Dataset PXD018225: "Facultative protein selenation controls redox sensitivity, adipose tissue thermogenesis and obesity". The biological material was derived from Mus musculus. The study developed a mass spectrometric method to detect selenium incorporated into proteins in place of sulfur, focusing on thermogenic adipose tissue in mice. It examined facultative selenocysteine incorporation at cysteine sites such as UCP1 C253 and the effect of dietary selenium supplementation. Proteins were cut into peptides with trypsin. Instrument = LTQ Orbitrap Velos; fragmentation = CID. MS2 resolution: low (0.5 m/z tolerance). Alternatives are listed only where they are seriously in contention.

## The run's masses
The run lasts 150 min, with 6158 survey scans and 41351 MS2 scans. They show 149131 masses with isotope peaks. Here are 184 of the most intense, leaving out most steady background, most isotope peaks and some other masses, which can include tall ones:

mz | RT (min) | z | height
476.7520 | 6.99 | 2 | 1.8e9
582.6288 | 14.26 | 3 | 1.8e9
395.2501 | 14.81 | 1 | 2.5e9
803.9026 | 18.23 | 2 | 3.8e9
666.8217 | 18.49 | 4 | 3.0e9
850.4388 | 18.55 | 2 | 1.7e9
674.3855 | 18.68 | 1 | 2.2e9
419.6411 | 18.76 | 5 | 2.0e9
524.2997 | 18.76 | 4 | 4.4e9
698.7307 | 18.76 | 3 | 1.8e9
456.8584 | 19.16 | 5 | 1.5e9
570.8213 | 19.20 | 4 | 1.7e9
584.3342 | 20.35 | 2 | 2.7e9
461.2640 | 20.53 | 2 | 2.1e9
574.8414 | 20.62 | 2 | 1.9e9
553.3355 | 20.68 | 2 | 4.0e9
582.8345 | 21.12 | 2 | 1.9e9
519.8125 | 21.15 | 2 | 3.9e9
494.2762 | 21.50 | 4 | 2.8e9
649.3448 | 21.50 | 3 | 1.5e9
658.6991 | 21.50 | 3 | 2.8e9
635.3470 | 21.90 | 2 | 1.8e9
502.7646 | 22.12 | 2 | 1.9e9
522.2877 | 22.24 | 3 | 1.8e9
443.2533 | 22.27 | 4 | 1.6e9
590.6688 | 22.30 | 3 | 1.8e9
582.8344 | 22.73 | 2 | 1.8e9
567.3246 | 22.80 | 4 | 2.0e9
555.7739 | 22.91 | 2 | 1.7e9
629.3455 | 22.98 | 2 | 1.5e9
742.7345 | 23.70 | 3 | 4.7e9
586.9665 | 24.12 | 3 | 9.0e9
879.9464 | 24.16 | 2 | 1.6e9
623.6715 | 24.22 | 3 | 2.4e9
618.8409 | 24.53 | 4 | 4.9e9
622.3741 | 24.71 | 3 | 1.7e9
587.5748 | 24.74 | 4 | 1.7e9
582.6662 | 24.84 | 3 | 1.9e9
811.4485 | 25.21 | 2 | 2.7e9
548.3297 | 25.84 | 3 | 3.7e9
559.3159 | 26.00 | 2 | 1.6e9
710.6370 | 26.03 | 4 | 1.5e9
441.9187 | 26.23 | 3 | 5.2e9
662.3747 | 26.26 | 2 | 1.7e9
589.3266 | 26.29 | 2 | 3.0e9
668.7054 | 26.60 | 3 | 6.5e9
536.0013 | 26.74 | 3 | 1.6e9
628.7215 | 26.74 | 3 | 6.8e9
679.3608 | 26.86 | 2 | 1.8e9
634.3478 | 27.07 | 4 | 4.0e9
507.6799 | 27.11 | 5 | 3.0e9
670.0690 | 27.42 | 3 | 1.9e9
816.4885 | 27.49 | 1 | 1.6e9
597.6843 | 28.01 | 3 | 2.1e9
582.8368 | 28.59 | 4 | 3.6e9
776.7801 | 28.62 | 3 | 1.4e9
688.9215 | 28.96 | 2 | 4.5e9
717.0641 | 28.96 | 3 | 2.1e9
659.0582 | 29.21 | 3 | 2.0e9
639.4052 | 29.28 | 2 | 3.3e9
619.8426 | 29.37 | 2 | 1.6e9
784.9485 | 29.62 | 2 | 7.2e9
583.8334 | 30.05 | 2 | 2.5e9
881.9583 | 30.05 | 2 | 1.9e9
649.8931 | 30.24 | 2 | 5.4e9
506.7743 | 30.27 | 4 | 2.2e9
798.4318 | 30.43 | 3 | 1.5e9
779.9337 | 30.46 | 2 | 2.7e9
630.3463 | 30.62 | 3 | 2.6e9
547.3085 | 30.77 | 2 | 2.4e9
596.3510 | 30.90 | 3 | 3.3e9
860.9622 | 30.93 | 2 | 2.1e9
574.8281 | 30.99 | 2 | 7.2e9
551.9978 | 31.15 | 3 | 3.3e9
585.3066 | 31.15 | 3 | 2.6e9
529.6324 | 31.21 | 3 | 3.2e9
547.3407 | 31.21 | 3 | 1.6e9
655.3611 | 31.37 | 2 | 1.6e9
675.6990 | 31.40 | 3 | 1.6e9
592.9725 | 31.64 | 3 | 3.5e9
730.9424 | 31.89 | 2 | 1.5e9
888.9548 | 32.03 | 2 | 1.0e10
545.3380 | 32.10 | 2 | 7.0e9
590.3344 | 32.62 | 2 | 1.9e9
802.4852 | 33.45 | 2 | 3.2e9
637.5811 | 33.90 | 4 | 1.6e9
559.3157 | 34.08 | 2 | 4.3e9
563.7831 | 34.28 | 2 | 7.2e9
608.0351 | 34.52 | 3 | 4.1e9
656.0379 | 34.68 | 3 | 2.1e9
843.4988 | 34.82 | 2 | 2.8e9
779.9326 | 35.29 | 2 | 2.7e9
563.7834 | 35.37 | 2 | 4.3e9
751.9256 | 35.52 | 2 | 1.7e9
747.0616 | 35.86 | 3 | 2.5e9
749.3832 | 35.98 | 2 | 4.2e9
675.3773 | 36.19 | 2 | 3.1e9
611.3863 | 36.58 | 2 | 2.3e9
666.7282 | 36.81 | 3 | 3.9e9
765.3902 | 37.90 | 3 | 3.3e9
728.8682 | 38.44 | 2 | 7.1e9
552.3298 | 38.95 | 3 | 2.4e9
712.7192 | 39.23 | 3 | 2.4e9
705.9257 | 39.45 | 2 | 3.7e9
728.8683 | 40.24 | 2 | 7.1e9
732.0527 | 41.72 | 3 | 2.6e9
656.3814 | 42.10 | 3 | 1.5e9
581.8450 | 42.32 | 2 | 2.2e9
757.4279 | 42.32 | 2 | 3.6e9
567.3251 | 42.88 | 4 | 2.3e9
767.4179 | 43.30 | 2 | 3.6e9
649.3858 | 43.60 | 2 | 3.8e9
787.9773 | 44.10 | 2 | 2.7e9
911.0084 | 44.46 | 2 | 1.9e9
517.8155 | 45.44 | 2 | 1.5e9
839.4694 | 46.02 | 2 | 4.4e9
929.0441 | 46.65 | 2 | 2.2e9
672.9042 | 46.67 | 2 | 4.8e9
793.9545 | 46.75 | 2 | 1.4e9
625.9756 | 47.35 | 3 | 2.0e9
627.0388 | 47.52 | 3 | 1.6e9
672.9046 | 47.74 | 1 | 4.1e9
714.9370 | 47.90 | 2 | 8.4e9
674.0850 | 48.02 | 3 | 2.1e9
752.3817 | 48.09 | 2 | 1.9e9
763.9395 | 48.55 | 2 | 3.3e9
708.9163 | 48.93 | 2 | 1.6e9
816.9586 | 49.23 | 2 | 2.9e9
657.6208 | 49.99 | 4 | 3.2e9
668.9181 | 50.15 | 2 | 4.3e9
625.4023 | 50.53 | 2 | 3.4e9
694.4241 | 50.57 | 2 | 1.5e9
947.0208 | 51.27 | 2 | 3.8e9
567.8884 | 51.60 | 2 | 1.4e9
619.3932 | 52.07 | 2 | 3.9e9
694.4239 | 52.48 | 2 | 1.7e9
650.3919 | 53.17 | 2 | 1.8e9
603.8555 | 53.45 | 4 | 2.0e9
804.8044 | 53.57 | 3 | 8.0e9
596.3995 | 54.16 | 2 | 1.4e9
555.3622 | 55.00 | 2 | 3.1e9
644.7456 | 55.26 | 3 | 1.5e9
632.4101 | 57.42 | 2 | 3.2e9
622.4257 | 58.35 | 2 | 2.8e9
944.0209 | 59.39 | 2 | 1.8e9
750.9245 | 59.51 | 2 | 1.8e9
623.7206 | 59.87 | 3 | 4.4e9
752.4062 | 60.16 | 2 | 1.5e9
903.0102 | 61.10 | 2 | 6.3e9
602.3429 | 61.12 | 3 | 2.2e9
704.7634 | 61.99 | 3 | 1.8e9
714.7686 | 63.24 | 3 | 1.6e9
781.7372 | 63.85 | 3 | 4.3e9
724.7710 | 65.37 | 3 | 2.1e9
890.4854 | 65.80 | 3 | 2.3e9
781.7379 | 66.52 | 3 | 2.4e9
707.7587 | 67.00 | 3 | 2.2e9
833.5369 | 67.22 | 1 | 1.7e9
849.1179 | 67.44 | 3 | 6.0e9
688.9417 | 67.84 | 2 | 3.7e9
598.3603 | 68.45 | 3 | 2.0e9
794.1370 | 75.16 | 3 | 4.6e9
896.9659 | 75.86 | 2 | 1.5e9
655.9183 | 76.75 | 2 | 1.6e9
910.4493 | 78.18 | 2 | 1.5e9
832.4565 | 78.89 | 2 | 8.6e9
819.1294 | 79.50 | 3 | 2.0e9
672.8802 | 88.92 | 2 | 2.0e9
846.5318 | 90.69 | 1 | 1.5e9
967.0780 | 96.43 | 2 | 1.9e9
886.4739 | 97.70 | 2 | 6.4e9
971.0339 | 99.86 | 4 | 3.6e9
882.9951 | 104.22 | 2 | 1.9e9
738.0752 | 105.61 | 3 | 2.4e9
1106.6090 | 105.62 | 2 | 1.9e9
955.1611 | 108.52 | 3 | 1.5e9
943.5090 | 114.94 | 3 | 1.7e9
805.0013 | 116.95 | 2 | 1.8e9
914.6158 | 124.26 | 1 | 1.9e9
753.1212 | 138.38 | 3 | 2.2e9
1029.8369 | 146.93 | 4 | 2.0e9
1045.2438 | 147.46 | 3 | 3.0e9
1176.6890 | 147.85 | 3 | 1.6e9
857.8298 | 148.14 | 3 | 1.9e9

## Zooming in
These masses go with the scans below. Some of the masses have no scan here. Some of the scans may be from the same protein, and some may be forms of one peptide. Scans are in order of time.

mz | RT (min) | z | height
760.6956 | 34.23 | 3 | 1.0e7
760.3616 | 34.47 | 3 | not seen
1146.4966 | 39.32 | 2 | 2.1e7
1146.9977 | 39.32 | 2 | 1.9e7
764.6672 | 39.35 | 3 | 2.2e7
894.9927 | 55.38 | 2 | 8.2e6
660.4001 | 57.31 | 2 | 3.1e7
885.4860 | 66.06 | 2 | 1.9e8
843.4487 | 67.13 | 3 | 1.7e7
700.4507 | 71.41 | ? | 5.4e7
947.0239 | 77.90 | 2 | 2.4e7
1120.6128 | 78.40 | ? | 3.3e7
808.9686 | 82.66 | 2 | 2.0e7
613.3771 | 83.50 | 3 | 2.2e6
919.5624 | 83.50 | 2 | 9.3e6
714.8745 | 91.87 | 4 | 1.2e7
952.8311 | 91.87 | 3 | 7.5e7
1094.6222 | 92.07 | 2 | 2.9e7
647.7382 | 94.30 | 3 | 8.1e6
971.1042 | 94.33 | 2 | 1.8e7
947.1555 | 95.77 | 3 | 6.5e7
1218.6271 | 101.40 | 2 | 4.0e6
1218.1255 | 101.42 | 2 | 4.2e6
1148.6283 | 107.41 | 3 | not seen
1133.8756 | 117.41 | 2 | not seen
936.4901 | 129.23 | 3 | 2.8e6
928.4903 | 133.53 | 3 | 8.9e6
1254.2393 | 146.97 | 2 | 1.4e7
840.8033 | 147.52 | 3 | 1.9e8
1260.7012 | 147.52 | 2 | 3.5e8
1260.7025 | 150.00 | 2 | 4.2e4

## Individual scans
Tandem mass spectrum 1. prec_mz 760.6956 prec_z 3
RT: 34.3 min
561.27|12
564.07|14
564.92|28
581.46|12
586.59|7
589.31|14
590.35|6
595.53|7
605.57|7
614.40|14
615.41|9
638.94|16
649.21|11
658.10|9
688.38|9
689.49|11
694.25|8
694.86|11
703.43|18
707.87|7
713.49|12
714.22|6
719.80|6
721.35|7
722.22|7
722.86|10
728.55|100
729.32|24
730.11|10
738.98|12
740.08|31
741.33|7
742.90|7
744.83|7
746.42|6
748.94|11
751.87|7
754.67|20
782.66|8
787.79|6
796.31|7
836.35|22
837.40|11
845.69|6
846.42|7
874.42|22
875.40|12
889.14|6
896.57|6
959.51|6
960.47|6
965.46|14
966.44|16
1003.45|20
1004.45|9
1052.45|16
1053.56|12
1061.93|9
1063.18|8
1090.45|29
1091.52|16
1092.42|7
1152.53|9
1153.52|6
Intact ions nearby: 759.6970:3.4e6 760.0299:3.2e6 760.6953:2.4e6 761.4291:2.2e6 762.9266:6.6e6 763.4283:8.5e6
Interpretation: [+229.1629]-YTVQDESHSEWVSC[+125.0477]VR with an M+1 precursor
Confidence: 0.99
Fragment matches: 1090.45: y8, 836.35: b5, 874.42: y6, 1003.45: y7, 754.67: precursor-H2O(3+), 703.43: b10(2+) or b4-H2O, 638.94: b9(2+), 1052.45: b7, 1091.52: y8 M+1, 965.46: b6, 614.40: y9(2+), 589.31: y4, 875.40: y6 M+1, 1053.56: b7 M+1, 837.40: b5 M+1, 658.10: y10(2+), 688.38: y5, 1004.45: y7 M+1, 796.31: b11(2+), 721.35: b4, 590.35: y4 M+1

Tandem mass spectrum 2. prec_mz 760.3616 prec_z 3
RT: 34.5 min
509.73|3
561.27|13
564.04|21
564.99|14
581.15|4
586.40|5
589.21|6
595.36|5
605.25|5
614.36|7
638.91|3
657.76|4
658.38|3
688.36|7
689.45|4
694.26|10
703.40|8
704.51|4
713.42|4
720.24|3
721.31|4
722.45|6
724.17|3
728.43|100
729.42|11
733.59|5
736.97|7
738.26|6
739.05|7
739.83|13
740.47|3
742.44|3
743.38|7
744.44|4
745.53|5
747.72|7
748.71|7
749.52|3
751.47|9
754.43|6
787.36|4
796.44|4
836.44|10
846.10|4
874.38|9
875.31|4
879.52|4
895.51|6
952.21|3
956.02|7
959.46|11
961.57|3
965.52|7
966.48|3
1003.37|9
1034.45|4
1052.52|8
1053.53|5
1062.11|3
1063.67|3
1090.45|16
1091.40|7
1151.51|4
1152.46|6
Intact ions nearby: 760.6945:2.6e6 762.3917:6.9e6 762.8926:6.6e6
Interpretation: [+229.1629]-YTVQDESHSEWVSC[+125.0477]VR
Confidence: 0.99
Fragment matches: 1090.45: y8, 836.44: b5, 694.26: b10-H2O(2+), 874.38: y6, 1003.37: b14(2+) or y7, 1052.52: b7, 688.36: y5, 614.36: y9(2+), 965.52: b6, 1091.40: y8 M+1, 589.21: y4, 1053.53: b7 M+1, 875.31: y6 M+1, 657.76: y10(2+), 689.45: y5 M+1, 966.48: b6 M+1

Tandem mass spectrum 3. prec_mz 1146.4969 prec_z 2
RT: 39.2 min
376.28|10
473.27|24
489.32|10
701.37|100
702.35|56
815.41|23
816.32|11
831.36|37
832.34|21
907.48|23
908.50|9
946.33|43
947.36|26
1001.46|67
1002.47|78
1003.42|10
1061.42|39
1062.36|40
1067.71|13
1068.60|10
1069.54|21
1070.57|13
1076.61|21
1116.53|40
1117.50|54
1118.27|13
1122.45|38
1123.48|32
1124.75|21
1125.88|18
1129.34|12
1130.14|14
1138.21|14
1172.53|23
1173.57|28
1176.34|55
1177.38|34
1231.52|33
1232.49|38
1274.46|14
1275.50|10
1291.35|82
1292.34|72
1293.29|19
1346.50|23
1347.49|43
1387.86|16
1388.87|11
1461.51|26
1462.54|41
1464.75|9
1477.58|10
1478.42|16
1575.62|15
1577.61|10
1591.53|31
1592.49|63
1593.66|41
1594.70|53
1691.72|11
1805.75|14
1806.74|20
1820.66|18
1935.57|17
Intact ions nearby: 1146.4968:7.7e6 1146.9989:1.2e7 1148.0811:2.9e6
Interpretation: [+229.1629]-QDENDDDDDWNPC[+125.0477]K[+229.1629]
Confidence: 0.99
Fragment matches: 701.37: y3, 1291.35: b9, 1292.34: b9 M+1, 1001.46: y5, 702.35: y3 M+1, 1176.34: b8, 946.33: b6, 1116.53: y6, 1061.42: b7, 831.36: b5, 1177.38: b8 M+1, 1231.52: y7, 1591.53: b11, 1461.51: y9, 947.36: b6 M+1, 473.27: b2, 1346.50: y8, 815.41: y4, 832.34: b5 M+1, 1274.46: b9-NH3, 816.32: y4 M+1, 1275.50: b9-NH3 M+1, 376.28: y1, 1477.58: b10

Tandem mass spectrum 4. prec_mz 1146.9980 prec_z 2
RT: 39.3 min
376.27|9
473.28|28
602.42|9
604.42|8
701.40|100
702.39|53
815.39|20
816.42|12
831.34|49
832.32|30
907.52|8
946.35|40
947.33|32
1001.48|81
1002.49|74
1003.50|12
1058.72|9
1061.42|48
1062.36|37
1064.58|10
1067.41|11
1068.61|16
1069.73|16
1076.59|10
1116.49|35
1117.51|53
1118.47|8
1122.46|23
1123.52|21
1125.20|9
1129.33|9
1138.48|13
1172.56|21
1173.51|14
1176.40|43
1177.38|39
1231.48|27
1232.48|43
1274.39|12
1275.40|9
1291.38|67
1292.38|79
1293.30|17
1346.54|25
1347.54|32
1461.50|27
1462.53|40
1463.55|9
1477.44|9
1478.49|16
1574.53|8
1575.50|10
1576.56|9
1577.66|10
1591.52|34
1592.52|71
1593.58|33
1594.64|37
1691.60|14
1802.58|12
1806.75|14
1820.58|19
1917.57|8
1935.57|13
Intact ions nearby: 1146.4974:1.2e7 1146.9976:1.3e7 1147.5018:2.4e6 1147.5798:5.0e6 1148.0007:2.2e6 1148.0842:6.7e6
Interpretation: [+229.1629]-QDENDDDDDWNPC[+125.0477]K[+229.1629] with an M+1 precursor
Confidence: 0.65
Other contenders: [+229.1629]-QDEN[+0.9840]DDDDDWNPC[+125.0477]K[+229.1629] (0.20); [+229.1629]-QDENDDDDDWN[+0.9840]PC[+125.0477]K[+229.1629] (0.15)
Fragment matches (best match): 701.40: y3, 1001.48: y5, 1291.38: b9, 702.39: y3 M+1, 831.34: b5, 1061.42: b7, 1176.40: b8, 946.35: b6, 1177.38: b8 M+1, 1062.36: b7 M+1, 1116.49: y6, 1591.52: b11, 832.32: b5 M+1, 473.28: b2, 1461.50: y9, 1231.48: y7, 1346.54: y8, 815.39: y4, 1802.58: y12-NH3, 1274.39: b9-NH3, 816.42: y4 M+1, 1577.66: y10 M+1, 1275.40: b9-NH3 M+1, 602.42: b3, 1477.44: b10, 376.27: y1, 1576.56: y10, 1574.53: b11-NH3, 604.42: y2, 1917.57: y13-NH3

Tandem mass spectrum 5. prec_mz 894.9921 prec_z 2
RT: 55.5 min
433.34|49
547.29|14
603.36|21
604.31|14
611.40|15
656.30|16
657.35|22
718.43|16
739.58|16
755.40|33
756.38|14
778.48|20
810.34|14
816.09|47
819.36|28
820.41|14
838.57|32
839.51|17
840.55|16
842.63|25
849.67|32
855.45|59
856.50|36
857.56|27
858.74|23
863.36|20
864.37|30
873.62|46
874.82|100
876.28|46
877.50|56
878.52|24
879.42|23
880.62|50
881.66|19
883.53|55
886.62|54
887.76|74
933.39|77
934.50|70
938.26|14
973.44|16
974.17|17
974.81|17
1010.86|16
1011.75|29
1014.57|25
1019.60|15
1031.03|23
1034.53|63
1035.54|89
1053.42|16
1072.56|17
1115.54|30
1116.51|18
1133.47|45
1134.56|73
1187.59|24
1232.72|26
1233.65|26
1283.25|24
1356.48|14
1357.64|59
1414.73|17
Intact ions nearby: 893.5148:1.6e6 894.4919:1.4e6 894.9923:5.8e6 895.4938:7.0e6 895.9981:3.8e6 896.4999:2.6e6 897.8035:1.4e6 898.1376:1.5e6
Interpretation: LGEWAVVTGGTDGIGK[+229.1629]
Confidence: 0.99
Fragment matches: 933.39: y8, 1034.53: y9, 433.34: y2, 876.28: y7, 1133.47: y10, 755.40: b7, 838.57: y15(2+), 1115.54: y10-H2O, 819.36: y6, 1232.72: y11, 603.36: y4, 1116.51: y10-H2O M+1, 718.43: y5, 656.30: b6, 1053.42: b11-H2O, 820.41: y6 M+1, 756.38: b7 M+1, 1356.48: b14

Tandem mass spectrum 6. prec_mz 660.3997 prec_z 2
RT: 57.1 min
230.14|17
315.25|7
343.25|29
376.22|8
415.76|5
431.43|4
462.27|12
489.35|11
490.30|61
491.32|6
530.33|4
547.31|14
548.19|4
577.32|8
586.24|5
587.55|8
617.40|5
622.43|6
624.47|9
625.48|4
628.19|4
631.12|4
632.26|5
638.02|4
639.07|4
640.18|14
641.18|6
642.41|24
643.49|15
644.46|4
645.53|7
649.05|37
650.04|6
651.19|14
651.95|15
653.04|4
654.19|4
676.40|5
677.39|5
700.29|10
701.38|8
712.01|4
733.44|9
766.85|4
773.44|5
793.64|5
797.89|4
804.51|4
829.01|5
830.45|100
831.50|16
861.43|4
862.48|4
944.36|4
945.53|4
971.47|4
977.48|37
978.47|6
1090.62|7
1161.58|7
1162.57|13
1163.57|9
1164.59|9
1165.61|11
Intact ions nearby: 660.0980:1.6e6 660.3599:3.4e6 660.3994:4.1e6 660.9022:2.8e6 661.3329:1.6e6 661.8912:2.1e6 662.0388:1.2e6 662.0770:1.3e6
Interpretation: [+229.1629]-LFPWGNK[+229.1629]
Confidence: 0.99
Fragment matches: 830.45: y5, 490.30: y2 or b2, 977.48: y6, 343.25: b1, 831.50: y5 M+1, 547.31: y3, 651.19: precursor-H2O(2+), 462.27: a2, 489.35: y6(2+), 733.44: y4, 376.22: y1, 315.25: a1, 978.47: y6 M+1, 773.44: b4, 415.76: y5(2+), 944.36: b6, 548.19: y3 M+1, 530.33: y3-NH3

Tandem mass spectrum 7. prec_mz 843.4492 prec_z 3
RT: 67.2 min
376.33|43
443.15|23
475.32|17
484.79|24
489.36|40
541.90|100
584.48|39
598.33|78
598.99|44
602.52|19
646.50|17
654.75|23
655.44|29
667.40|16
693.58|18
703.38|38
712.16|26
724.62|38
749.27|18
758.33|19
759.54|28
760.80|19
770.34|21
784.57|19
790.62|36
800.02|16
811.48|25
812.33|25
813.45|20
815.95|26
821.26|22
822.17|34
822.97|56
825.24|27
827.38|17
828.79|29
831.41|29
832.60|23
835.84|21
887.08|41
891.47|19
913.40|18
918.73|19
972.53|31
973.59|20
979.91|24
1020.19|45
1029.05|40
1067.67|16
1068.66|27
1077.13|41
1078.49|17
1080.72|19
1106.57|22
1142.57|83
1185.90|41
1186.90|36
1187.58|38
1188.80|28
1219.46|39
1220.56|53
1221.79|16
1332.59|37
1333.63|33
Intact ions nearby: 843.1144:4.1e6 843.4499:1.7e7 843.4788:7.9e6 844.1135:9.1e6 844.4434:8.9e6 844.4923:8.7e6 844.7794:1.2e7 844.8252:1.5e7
Interpretation: no reliable match

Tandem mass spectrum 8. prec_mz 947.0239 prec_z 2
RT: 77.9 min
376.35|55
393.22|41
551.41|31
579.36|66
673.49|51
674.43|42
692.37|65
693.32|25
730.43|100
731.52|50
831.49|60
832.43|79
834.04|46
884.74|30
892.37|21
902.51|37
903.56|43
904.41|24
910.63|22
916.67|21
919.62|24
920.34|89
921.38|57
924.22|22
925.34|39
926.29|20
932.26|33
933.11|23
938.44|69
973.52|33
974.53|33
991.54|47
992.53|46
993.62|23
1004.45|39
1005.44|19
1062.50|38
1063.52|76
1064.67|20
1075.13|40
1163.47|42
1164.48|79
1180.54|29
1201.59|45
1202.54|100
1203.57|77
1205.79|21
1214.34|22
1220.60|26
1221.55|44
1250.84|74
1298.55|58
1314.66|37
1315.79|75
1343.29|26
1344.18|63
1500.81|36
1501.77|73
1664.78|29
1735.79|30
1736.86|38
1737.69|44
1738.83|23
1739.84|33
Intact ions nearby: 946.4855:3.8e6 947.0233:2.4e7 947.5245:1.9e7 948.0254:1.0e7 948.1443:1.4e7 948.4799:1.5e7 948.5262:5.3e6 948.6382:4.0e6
Interpretation: [+229.1629]-YWLC[+125.0477]AATGPSIK[+229.1629]
Confidence: 0.99
Fragment matches: 1202.54: b8-H2O, 730.43: y5, 920.34: b4, 1203.57: b8-H2O M+1, 579.36: b2, 692.37: b3, 831.49: y6, 921.38: b4 M+1, 376.35: y1, 673.49: y4, 731.52: y5 M+1, 991.54: b5, 1201.59: y9, 1163.47: b7, 393.22: b1, 1062.50: b6, 1314.66: y10, 902.51: y7, 1500.81: y11, 973.52: y8, 551.41: a2, 1220.60: b8, 693.32: b3 M+1, 892.37: a4

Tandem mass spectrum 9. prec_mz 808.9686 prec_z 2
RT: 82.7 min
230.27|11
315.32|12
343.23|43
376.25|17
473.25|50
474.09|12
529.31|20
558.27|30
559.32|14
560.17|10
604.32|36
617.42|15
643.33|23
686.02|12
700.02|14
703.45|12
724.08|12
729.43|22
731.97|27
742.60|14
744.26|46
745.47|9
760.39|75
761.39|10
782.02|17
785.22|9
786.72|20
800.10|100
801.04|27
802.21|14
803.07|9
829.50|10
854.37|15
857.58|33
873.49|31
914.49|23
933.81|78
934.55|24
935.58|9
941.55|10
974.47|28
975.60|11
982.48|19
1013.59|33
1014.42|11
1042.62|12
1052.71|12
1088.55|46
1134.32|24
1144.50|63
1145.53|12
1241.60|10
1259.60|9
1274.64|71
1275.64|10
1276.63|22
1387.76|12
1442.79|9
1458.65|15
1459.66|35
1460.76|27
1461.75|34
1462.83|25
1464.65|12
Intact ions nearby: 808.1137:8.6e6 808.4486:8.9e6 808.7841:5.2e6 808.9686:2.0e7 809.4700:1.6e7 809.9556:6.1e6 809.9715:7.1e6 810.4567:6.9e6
Interpretation: [+229.1629]-LWNTLGVC[+125.0477]K[+229.1629]
Confidence: 0.99
Fragment matches: 800.10: precursor-H2O(2+), 760.39: y4, 1274.64: y8, 744.26: b4, 1088.55: y7, 343.23: b1, 604.32: y2, 1013.59: b7, 857.58: b5, 873.49: y5, 974.47: y6, 643.33: b3, 914.49: b6, 529.31: b2, 376.25: y1, 703.45: y3, 315.32: a1, 975.60: y6 M+1, 1014.42: b7 M+1, 1275.64: y8 M+1, 829.50: a5, 761.39: y4 M+1, 1241.60: b8

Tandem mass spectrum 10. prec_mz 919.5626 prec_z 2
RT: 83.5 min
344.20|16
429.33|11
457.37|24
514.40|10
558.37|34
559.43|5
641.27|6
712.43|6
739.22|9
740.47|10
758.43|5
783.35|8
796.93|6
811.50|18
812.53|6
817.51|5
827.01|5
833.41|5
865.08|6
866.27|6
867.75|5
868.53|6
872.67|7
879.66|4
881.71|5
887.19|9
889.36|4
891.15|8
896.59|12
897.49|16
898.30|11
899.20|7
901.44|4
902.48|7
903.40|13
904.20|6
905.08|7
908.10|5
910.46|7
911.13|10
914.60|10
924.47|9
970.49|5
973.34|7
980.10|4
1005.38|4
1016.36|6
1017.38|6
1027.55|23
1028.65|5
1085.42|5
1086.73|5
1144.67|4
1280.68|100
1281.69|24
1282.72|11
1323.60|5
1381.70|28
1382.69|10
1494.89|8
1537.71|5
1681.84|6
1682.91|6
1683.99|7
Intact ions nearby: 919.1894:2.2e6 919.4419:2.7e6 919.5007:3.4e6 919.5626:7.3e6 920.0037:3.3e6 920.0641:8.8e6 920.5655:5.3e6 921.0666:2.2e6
Interpretation: [+229.1629]-NITPGVLPPAYIVVR
Confidence: 0.99
Fragment matches: 1280.68: y12, 558.37: b3, 1381.70: y13, 1281.69: y12 M+1, 457.37: b2, 1027.55: y9, 811.50: b6, 344.20: b1, 897.49: y8-NH3, 896.59: a7 or y8-H2O, 429.33: a2, 898.30: y8-NH3 M+1, 514.40: y9(2+), 1382.69: y13 M+1, 914.60: y8, 739.22: y14-H2O(2+), 924.47: b7, 1494.89: y14, 783.35: a6, 910.46: precursor-H2O(2+), 812.53: b6 M+1, 712.43: b5, 559.43: b3 M+1, 817.51: y7, 1028.65: y9 M+1

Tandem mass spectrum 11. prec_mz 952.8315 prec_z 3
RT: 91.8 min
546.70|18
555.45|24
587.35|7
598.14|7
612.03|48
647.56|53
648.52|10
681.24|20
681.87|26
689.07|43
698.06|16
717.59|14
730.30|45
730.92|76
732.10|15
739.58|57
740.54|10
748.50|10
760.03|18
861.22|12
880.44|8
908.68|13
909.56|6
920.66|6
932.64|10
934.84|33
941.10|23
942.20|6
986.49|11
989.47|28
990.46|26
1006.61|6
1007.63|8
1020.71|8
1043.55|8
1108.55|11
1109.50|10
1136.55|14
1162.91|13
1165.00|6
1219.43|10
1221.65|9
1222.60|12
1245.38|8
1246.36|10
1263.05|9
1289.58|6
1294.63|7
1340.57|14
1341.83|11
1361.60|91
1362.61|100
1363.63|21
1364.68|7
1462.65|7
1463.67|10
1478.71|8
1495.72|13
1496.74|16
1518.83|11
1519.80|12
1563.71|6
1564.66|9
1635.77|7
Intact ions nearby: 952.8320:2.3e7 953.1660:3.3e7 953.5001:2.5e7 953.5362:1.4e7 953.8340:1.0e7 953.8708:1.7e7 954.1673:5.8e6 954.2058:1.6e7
Interpretation: [+229.1629]-GHNGWVTQIATTPQFPDMILSASR
Confidence: 0.99
Fragment matches: 1361.60: y12, 739.58: b12-H2O(2+), 647.56: b10(2+), 612.03: b9(2+), 934.84: b15(2+), 989.47: y9, 555.45: b8(2+), 681.24: y12(2+), 698.06: b11(2+), 1136.55: y10, 1162.91: b19(2+), 1495.72: b12, 1222.60: b9, 861.22: b14(2+), 1341.83: b23(2+), 1219.43: b20(2+), 748.50: b12(2+), 1263.05: b21(2+), 1478.71: b12-NH3, 880.44: b6, 1462.65: y13, 1563.71: y14

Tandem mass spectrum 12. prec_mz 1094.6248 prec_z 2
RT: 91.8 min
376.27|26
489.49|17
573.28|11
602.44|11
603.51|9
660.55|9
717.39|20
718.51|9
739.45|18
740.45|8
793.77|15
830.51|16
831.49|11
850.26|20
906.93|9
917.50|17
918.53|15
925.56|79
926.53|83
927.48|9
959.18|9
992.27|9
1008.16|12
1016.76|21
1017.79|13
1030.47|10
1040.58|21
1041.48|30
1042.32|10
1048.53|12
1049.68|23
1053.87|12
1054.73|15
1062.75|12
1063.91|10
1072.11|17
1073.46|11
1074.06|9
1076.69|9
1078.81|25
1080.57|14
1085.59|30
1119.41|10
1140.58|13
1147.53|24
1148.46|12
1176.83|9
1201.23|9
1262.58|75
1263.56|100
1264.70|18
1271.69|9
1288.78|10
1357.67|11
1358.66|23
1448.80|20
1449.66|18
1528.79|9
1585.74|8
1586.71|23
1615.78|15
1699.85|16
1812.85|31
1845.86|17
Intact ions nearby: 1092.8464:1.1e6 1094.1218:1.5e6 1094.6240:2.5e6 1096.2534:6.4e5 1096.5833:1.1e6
Interpretation: [+229.1629]-LTESGLSMVDWHLIK[+229.1629] with an M+1 precursor
Confidence: 0.99
Fragment matches: 925.56: y5, 1262.58: b10, 1085.59: precursor-H2O(2+), 376.27: y1, 1147.53: b9, 1040.58: y6, 717.39: b5, 1448.80: b11, 1449.66: b11 M+1, 739.45: y4, 917.50: b7, 489.49: y2, 830.51: b6, 1048.53: b8, 1148.46: b9 M+1, 1357.67: y9, 573.28: b3, 602.44: y3, 831.49: b6 M+1, 1030.47: b8-H2O, 718.51: b5 M+1, 740.45: y4 M+1, 1585.74: b12

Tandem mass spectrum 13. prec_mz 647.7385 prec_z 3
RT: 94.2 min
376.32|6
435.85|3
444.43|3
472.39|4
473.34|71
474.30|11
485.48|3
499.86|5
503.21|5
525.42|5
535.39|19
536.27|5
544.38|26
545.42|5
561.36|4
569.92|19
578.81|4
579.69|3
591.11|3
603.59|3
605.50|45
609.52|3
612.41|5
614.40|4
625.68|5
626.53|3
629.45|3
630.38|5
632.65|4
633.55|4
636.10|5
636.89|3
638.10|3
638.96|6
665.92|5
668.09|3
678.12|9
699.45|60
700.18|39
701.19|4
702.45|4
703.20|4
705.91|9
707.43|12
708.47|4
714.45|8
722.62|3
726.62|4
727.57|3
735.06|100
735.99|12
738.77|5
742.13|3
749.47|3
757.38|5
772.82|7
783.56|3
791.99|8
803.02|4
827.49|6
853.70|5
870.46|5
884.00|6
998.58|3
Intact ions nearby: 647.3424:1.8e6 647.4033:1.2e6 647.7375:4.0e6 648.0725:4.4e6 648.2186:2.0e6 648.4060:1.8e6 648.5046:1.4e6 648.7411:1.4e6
Interpretation: [+229.1629]-FIGPILQASAAVAPK[+229.1629]
Confidence: 0.99
Fragment matches: 735.06: b13(2+), 473.34: y2, 699.45: b12(2+), 605.50: b10-H2O(2+), 544.38: y3, 535.39: b8(2+), 569.92: b9-H2O(2+), 474.30: y2 M+1, 714.45: y5, 376.32: y1, 545.42: y3 M+1, 998.58: b7

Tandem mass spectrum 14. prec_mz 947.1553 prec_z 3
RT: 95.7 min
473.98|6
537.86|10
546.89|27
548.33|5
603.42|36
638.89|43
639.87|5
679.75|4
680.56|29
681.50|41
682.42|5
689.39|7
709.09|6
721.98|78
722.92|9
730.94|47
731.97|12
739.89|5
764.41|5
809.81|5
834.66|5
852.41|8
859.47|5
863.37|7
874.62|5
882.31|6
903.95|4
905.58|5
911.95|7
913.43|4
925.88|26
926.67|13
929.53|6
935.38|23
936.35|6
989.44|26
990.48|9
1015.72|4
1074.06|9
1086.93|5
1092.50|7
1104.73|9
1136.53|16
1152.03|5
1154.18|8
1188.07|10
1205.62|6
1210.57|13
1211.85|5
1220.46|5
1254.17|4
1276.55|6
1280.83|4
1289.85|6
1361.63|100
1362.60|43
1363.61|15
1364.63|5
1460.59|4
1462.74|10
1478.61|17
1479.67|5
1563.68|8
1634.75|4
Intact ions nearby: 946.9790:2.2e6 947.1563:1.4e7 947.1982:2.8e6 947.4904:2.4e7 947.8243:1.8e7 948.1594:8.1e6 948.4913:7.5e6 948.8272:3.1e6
Compared with scan 11, this peptide measures about 17.03 Da lighter. Recurring here: scan 11's y9, y10, y12, y12(2+), y13 and y14. Moved by the same mass, divided by the ion's charge: that scan's b6 to 863.37, b8(2+) to 546.89, b9 to 1205.62, b9(2+) to 603.42, b10(2+) to 638.89.
Interpretation: [+229.1629]-GHN[-17.0265]GWVTQIATTPQFPDMILSASR
Confidence: 0.50
Other contenders: [+229.1629]-GHNGWVTQ[-17.0265]IATTPQFPDMILSASR (0.20)
Fragment matches (best match): 1361.63: y12, 730.94: b12-H2O(2+), 1362.60: y12 M+1, 638.89: b10(2+), 681.50: y12(2+), 603.42: b9(2+), 546.89: b8(2+), 925.88: b15(2+), 989.44: y9, 1478.61: b12, 1136.53: y10, 1210.57: b20(2+), 1462.74: y13, 537.86: b8-H2O(2+), 990.48: y9 M+1, 1563.68: y14, 852.41: b14(2+), 1154.18: b19(2+), 1092.50: b8, 689.39: b11(2+), 863.37: b6, 1276.55: b10, 929.53: y17-H2O(2+), 1205.62: b9, 1289.85: b22(2+), 874.62: y16(2+), 1479.67: b12 M+1, 739.89: b12(2+), 764.41: b5, 1254.17: b21(2+), 1634.75: y15

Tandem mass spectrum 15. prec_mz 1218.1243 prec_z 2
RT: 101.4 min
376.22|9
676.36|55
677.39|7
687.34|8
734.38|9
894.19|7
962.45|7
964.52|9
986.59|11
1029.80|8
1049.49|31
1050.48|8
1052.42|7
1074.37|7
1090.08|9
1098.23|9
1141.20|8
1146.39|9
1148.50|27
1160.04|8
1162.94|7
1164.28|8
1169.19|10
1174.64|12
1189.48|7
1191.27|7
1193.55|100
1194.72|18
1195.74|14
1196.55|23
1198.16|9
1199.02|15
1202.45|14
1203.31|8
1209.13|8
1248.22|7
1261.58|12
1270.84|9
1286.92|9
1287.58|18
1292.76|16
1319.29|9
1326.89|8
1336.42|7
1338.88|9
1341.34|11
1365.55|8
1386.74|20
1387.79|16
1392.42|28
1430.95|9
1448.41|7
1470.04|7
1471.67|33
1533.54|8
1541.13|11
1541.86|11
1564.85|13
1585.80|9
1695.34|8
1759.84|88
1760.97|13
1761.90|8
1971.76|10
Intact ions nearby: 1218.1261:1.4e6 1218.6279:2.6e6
Interpretation: [+229.1629]-FSPN[+0.9840]SSNPIIVSC[+125.0477]GWDK[+229.1629]
Confidence: 0.95
Fragment matches: 1759.84: y13, 676.36: b4, 1471.67: y10, 1049.49: y6, 1148.50: y7, 1386.74: b11, 1287.58: b10, 1387.79: b11 M+1, 1760.97: y13 M+1, 1174.64: b9, 1261.58: y8, 986.59: y15(2+), 376.22: y1, 964.52: b7, 734.38: y4, 1585.80: y11, 1050.48: y6 M+1, 1209.13: precursor-H2O(2+), 962.45: y5

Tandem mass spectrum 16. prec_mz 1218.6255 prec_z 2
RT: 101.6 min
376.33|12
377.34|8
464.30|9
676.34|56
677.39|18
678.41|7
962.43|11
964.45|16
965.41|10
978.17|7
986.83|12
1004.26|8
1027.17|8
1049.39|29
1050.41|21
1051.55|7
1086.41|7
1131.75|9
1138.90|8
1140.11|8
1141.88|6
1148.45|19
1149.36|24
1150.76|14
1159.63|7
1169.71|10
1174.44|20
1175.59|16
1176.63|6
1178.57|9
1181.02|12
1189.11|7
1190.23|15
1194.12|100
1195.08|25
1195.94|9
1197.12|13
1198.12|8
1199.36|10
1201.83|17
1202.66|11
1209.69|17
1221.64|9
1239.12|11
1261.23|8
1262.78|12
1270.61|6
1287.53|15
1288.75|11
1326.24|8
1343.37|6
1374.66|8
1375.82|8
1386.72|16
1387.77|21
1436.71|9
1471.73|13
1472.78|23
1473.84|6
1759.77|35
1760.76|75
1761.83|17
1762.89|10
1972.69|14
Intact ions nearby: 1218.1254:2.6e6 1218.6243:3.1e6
Interpretation: [+229.1629]-FSPN[+0.9840]SSNPIIVSC[+125.0477]GWDK[+229.1629] with an M+1 precursor
Confidence: 0.85
Fragment matches: 676.34: b4, 1759.77: y13, 1049.39: y6, 1050.41: y6 M+1, 1174.44: b9, 1148.45: y7, 964.45: b7, 1386.72: b11, 1175.59: b9 M+1, 1287.53: b10, 1471.73: y10, 376.33: y1, 962.43: y5, 965.41: b7 M+1, 464.30: b2, 1374.66: y9, 1375.82: y9 M+1, 1270.61: b10-NH3

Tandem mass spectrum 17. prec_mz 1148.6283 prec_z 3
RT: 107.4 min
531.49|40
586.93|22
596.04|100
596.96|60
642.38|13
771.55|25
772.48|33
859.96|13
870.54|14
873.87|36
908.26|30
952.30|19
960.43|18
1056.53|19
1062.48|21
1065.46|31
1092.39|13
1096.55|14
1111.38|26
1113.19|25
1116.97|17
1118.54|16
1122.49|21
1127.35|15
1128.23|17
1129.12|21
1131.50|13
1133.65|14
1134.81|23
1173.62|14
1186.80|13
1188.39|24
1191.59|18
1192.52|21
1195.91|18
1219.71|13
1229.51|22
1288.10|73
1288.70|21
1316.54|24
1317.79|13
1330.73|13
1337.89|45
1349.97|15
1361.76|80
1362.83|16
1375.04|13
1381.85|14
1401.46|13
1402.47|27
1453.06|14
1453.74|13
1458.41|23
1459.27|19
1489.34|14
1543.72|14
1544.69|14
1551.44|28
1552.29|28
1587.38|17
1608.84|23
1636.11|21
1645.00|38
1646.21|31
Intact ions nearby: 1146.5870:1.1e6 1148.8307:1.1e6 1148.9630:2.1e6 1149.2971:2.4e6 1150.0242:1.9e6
Interpretation: no confident match

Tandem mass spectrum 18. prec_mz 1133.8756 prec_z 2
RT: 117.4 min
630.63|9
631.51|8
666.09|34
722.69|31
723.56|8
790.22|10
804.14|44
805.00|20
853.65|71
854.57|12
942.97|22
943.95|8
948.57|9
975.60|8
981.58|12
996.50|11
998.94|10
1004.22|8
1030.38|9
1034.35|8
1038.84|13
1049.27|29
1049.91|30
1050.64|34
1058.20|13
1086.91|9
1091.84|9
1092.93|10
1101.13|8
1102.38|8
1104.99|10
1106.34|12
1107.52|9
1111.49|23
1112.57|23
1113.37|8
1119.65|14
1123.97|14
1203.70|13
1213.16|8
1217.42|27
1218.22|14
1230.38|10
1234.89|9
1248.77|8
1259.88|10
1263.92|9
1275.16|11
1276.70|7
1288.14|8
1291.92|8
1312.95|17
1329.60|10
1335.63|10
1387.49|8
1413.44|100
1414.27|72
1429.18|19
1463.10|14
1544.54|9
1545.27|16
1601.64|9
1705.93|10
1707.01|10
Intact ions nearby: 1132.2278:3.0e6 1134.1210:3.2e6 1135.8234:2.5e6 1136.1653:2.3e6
Interpretation: not identified

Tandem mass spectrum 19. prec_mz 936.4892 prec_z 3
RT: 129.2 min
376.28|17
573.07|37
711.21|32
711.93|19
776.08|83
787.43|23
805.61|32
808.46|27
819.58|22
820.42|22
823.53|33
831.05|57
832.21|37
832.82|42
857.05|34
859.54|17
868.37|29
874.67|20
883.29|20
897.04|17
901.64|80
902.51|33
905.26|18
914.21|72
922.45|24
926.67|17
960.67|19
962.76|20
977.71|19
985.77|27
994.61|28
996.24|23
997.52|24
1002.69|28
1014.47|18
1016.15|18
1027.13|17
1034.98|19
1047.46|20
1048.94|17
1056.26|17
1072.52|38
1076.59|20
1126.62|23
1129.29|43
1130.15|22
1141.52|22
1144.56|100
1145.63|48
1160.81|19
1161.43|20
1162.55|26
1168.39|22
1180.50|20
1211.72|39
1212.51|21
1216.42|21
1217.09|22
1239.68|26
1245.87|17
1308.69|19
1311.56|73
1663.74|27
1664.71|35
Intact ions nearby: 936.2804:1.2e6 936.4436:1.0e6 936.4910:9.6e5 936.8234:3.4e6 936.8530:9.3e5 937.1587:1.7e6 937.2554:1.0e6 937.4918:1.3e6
Interpretation: [+229.1629]-SYEYPEYFLEIPDLDNTIK[+229.1629]
Confidence: 0.90
Fragment matches: 1144.56: y8, 776.08: b10(2+), 1145.63: y8 M+1, 832.82: b11(2+), 573.07: y8(2+), 1664.71: b11 M+1, 711.21: b9(2+), 1663.74: b11, 1126.62: y8-H2O, 819.58: y5, 1216.42: b18(2+), 1047.46: y7, 1161.43: b7, 1308.69: b8, 376.28: y1

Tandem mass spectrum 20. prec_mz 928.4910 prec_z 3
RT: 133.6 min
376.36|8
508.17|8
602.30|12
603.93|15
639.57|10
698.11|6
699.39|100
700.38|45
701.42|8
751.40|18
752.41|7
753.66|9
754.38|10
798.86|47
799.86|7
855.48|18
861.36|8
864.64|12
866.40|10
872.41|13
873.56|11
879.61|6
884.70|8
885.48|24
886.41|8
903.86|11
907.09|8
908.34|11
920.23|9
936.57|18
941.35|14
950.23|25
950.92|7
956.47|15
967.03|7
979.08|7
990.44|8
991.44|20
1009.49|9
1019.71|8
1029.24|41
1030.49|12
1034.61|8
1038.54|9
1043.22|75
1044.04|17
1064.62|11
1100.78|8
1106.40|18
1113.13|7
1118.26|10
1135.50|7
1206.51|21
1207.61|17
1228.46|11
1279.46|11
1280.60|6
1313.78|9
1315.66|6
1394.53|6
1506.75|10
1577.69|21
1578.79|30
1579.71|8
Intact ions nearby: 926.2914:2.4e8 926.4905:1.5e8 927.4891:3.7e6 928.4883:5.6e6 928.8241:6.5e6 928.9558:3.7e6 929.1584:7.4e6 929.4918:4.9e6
Interpretation: [+229.1629]-VVSLEDFMENLAPSHWPPEK[+229.1629]
Confidence: 0.99
Fragment matches: 699.39: y4, 1043.22: b16(2+), 700.38: y4 M+1, 950.23: b15(2+), 885.48: y5, 1577.69: b12, 1206.51: y8, 1207.61: y8 M+1, 603.93: y8(2+), 956.47: y14(2+), 872.41: b6, 602.30: y3, 1228.46: y19(2+), 1279.46: b9, 754.38: b11(2+), 1506.75: b11, 639.57: y9(2+), 376.36: y1, 886.41: y5 M+1, 1135.50: y17(2+), 1280.60: b9 M+1

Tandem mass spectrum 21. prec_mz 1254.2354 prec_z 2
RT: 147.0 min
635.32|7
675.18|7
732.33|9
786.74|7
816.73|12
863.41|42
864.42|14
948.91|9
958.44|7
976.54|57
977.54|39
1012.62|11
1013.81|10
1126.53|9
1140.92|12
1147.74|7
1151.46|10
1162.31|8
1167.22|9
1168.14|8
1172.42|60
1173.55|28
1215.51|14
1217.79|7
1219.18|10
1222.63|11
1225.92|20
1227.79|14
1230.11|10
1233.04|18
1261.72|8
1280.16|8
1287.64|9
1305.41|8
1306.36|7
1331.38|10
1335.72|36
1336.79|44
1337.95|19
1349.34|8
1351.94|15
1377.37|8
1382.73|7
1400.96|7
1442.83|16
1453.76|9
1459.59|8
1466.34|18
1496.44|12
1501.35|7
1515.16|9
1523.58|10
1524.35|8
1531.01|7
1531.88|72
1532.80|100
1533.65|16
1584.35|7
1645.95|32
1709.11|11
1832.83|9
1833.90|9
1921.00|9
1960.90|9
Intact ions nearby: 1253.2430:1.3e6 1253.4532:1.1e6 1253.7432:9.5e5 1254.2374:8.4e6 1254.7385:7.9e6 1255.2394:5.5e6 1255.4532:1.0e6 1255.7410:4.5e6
Interpretation: [+229.1629]-ISSASGMLPVPLLTIYSATK[+229.1629]
Confidence: 0.85
Fragment matches: 1531.88: y12, 1172.42: b10, 976.54: b8, 863.41: b7, 977.54: b8 M+1, 1335.72: y10, 1173.55: b10 M+1, 864.42: b7 M+1, 1012.62: y7, 1833.90: y15 M+1, 732.33: b6, 1832.83: y15, 1382.73: b12, 675.18: b5, 635.32: y4, 958.44: b8-H2O

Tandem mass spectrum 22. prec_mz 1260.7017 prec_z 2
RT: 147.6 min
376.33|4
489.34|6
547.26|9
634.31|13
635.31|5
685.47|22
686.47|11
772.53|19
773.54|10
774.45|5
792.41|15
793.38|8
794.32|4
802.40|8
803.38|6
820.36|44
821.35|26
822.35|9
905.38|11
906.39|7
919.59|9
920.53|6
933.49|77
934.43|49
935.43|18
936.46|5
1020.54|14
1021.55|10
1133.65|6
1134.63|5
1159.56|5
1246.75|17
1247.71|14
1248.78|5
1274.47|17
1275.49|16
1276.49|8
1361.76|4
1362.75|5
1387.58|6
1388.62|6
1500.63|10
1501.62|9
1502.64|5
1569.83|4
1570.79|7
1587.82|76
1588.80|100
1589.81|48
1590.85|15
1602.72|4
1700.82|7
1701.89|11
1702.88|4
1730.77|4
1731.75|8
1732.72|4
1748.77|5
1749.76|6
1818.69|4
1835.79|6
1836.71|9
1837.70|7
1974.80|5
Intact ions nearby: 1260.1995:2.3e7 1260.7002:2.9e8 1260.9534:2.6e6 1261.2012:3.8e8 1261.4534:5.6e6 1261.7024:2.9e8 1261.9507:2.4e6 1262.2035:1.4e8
Interpretation: [+229.1629]-MGESWIPEDLLTFSPVLK[+229.1629]
Confidence: 0.99
Fragment matches: 933.49: b6, 1587.82: y12, 934.43: b6 M+1, 820.36: b5, 821.35: b5 M+1, 685.47: y4, 772.53: y5, 1246.75: y9, 1274.47: b9, 1275.49: b9 M+1, 792.41: a5, 1247.71: y9 M+1, 1020.54: y7, 634.31: b4, 686.47: y4 M+1, 905.38: a6, 1021.55: y7 M+1, 773.54: y5 M+1, 1500.63: b11, 547.26: b3, 1501.62: b11 M+1, 919.59: y6, 802.40: b5-H2O, 1570.79: y12-NH3, 489.34: y2, 1388.62: b10 M+1, 1835.79: b14, 1133.65: y8, 920.53: y6 M+1, 1387.58: b10, 1749.76: b13 M+1, 1134.63: y8 M+1, 1748.77: b13, 1159.56: b8, 635.31: b4 M+1, 376.33: y1, 1361.76: y10, 1730.77: b13-H2O, 1569.83: y12-H2O

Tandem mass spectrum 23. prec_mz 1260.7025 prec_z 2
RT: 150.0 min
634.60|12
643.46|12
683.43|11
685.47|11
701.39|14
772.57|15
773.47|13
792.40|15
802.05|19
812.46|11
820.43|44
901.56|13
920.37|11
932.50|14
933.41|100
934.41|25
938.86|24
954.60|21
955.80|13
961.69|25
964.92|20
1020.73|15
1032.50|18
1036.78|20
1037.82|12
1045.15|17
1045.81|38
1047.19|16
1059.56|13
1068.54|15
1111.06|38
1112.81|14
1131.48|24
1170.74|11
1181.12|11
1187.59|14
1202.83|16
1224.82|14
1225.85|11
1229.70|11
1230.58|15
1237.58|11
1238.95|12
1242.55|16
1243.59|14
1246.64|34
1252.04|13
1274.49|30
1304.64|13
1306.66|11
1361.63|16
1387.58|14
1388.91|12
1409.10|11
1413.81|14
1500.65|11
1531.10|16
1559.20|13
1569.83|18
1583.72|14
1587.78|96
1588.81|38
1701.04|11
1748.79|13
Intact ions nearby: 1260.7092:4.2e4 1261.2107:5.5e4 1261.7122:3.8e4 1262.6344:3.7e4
Same precursor as scan 22, but 2 min later. The peaks in common include that scan's b11, b13, y4, y5, y7, y9, y10 and y12.
Interpretation: [+229.1629]-MGESWIPEDLLTFSPVLK[+229.1629]
Confidence: 0.99
Fragment matches: 933.41: b6, 1587.78: y12, 820.43: b5, 1588.81: y12 M+1, 1246.64: y9, 1274.49: b9, 934.41: b6 M+1, 1131.48: a8, 1569.83: y12-H2O, 1361.63: y10, 772.57: y5, 792.40: a5, 1020.73: y7, 1387.58: b10, 1583.72: b12-H2O, 901.56: y6-H2O, 1748.79: b13, 685.47: y4, 1701.04: y13, 1500.65: b11, 1229.70: y9-NH3

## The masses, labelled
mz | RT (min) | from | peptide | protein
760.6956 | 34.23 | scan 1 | [+229.1629]-YTVQDESHSEWVSC[+125.0477]VR with an M+1 precursor | Rack1
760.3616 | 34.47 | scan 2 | [+229.1629]-YTVQDESHSEWVSC[+125.0477]VR | Rack1
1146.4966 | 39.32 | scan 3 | [+229.1629]-QDENDDDDDWNPC[+125.0477]K[+229.1629] | Kpnb1
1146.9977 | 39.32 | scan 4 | [+229.1629]-QDENDDDDDWNPC[+125.0477]K[+229.1629] with an M+1 precursor (uncertain) | Kpnb1
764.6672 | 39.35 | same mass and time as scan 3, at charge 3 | [+229.1629]-QDENDDDDDWNPC[+125.0477]K[+229.1629] | Kpnb1
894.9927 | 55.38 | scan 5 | LGEWAVVTGGTDGIGK[+229.1629] | Hsd17b12
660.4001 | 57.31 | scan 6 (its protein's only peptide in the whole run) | [+229.1629]-LFPWGNK[+229.1629] | Sumf1 (rests on one peptide)
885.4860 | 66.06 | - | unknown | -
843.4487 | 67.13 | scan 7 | unknown | -
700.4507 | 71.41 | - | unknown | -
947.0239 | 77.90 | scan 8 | [+229.1629]-YWLC[+125.0477]AATGPSIK[+229.1629] | Rack1
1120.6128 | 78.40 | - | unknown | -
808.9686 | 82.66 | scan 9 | [+229.1629]-LWNTLGVC[+125.0477]K[+229.1629] | Rack1
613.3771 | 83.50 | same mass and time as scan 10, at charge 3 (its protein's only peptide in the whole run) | [+229.1629]-NITPGVLPPAYIVVR | Gcnt2 (rests on one peptide)
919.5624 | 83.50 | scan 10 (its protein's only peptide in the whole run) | [+229.1629]-NITPGVLPPAYIVVR | Gcnt2 (rests on one peptide)
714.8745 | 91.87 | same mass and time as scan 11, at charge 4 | [+229.1629]-GHNGWVTQIATTPQFPDMILSASR | Rack1
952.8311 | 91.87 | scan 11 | [+229.1629]-GHNGWVTQIATTPQFPDMILSASR | Rack1
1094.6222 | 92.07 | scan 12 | [+229.1629]-LTESGLSMVDWHLIK[+229.1629] with an M+1 precursor | Cox15
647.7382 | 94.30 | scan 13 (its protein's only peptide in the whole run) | [+229.1629]-FIGPILQASAAVAPK[+229.1629] | Cyp4f17 (rests on one peptide)
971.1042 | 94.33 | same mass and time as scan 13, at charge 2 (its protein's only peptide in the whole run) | [+229.1629]-FIGPILQASAAVAPK[+229.1629] | Cyp4f17 (rests on one peptide)
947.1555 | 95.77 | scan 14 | [+229.1629]-GHN[-17.0265]GWVTQIATTPQFPDMILSASR (uncertain) | Rack1, if the peptide is right
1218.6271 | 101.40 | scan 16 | [+229.1629]-FSPN[+0.9840]SSNPIIVSC[+125.0477]GWDK[+229.1629] with an M+1 precursor | Rack1
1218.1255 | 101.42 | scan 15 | [+229.1629]-FSPN[+0.9840]SSNPIIVSC[+125.0477]GWDK[+229.1629] | Rack1
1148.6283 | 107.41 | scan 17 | unknown | -
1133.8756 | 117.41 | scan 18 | unknown | -
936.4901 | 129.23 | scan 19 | [+229.1629]-SYEYPEYFLEIPDLDNTIK[+229.1629] | Hsd17b12
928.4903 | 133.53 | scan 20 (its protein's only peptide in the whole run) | [+229.1629]-VVSLEDFMENLAPSHWPPEK[+229.1629] | Pofut1 (rests on one peptide)
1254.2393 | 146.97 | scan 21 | [+229.1629]-ISSASGMLPVPLLTIYSATK[+229.1629] | Hsd17b12
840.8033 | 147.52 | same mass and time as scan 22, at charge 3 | [+229.1629]-MGESWIPEDLLTFSPVLK[+229.1629] | Cox15
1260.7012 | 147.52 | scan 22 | [+229.1629]-MGESWIPEDLLTFSPVLK[+229.1629] | Cox15
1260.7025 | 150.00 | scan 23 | [+229.1629]-MGESWIPEDLLTFSPVLK[+229.1629] | Cox15

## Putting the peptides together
- Scans 1, 2, 8, 9, 11, 15 and 16: 5 peptides of Small ribosomal subunit protein RACK1 (Rack1, P68040). These scans cover residues 13-36, 131-172 and 246-257 of its 317 residues. Scan 14 may belong here too.
- Scans 5, 19 and 21: 3 peptides of Very-long-chain 3-oxoacyl-CoA reductase (Hsd17b12, O70503). These scans cover residues 49-64, 137-155 and 187-206 of its 312 residues.
- Scans 12, 22 and 23: 2 peptides of Heme A synthase COX15 (Cox15, Q8BJ03). These scans cover residues 95-109 and 299-316 of its 413 residues.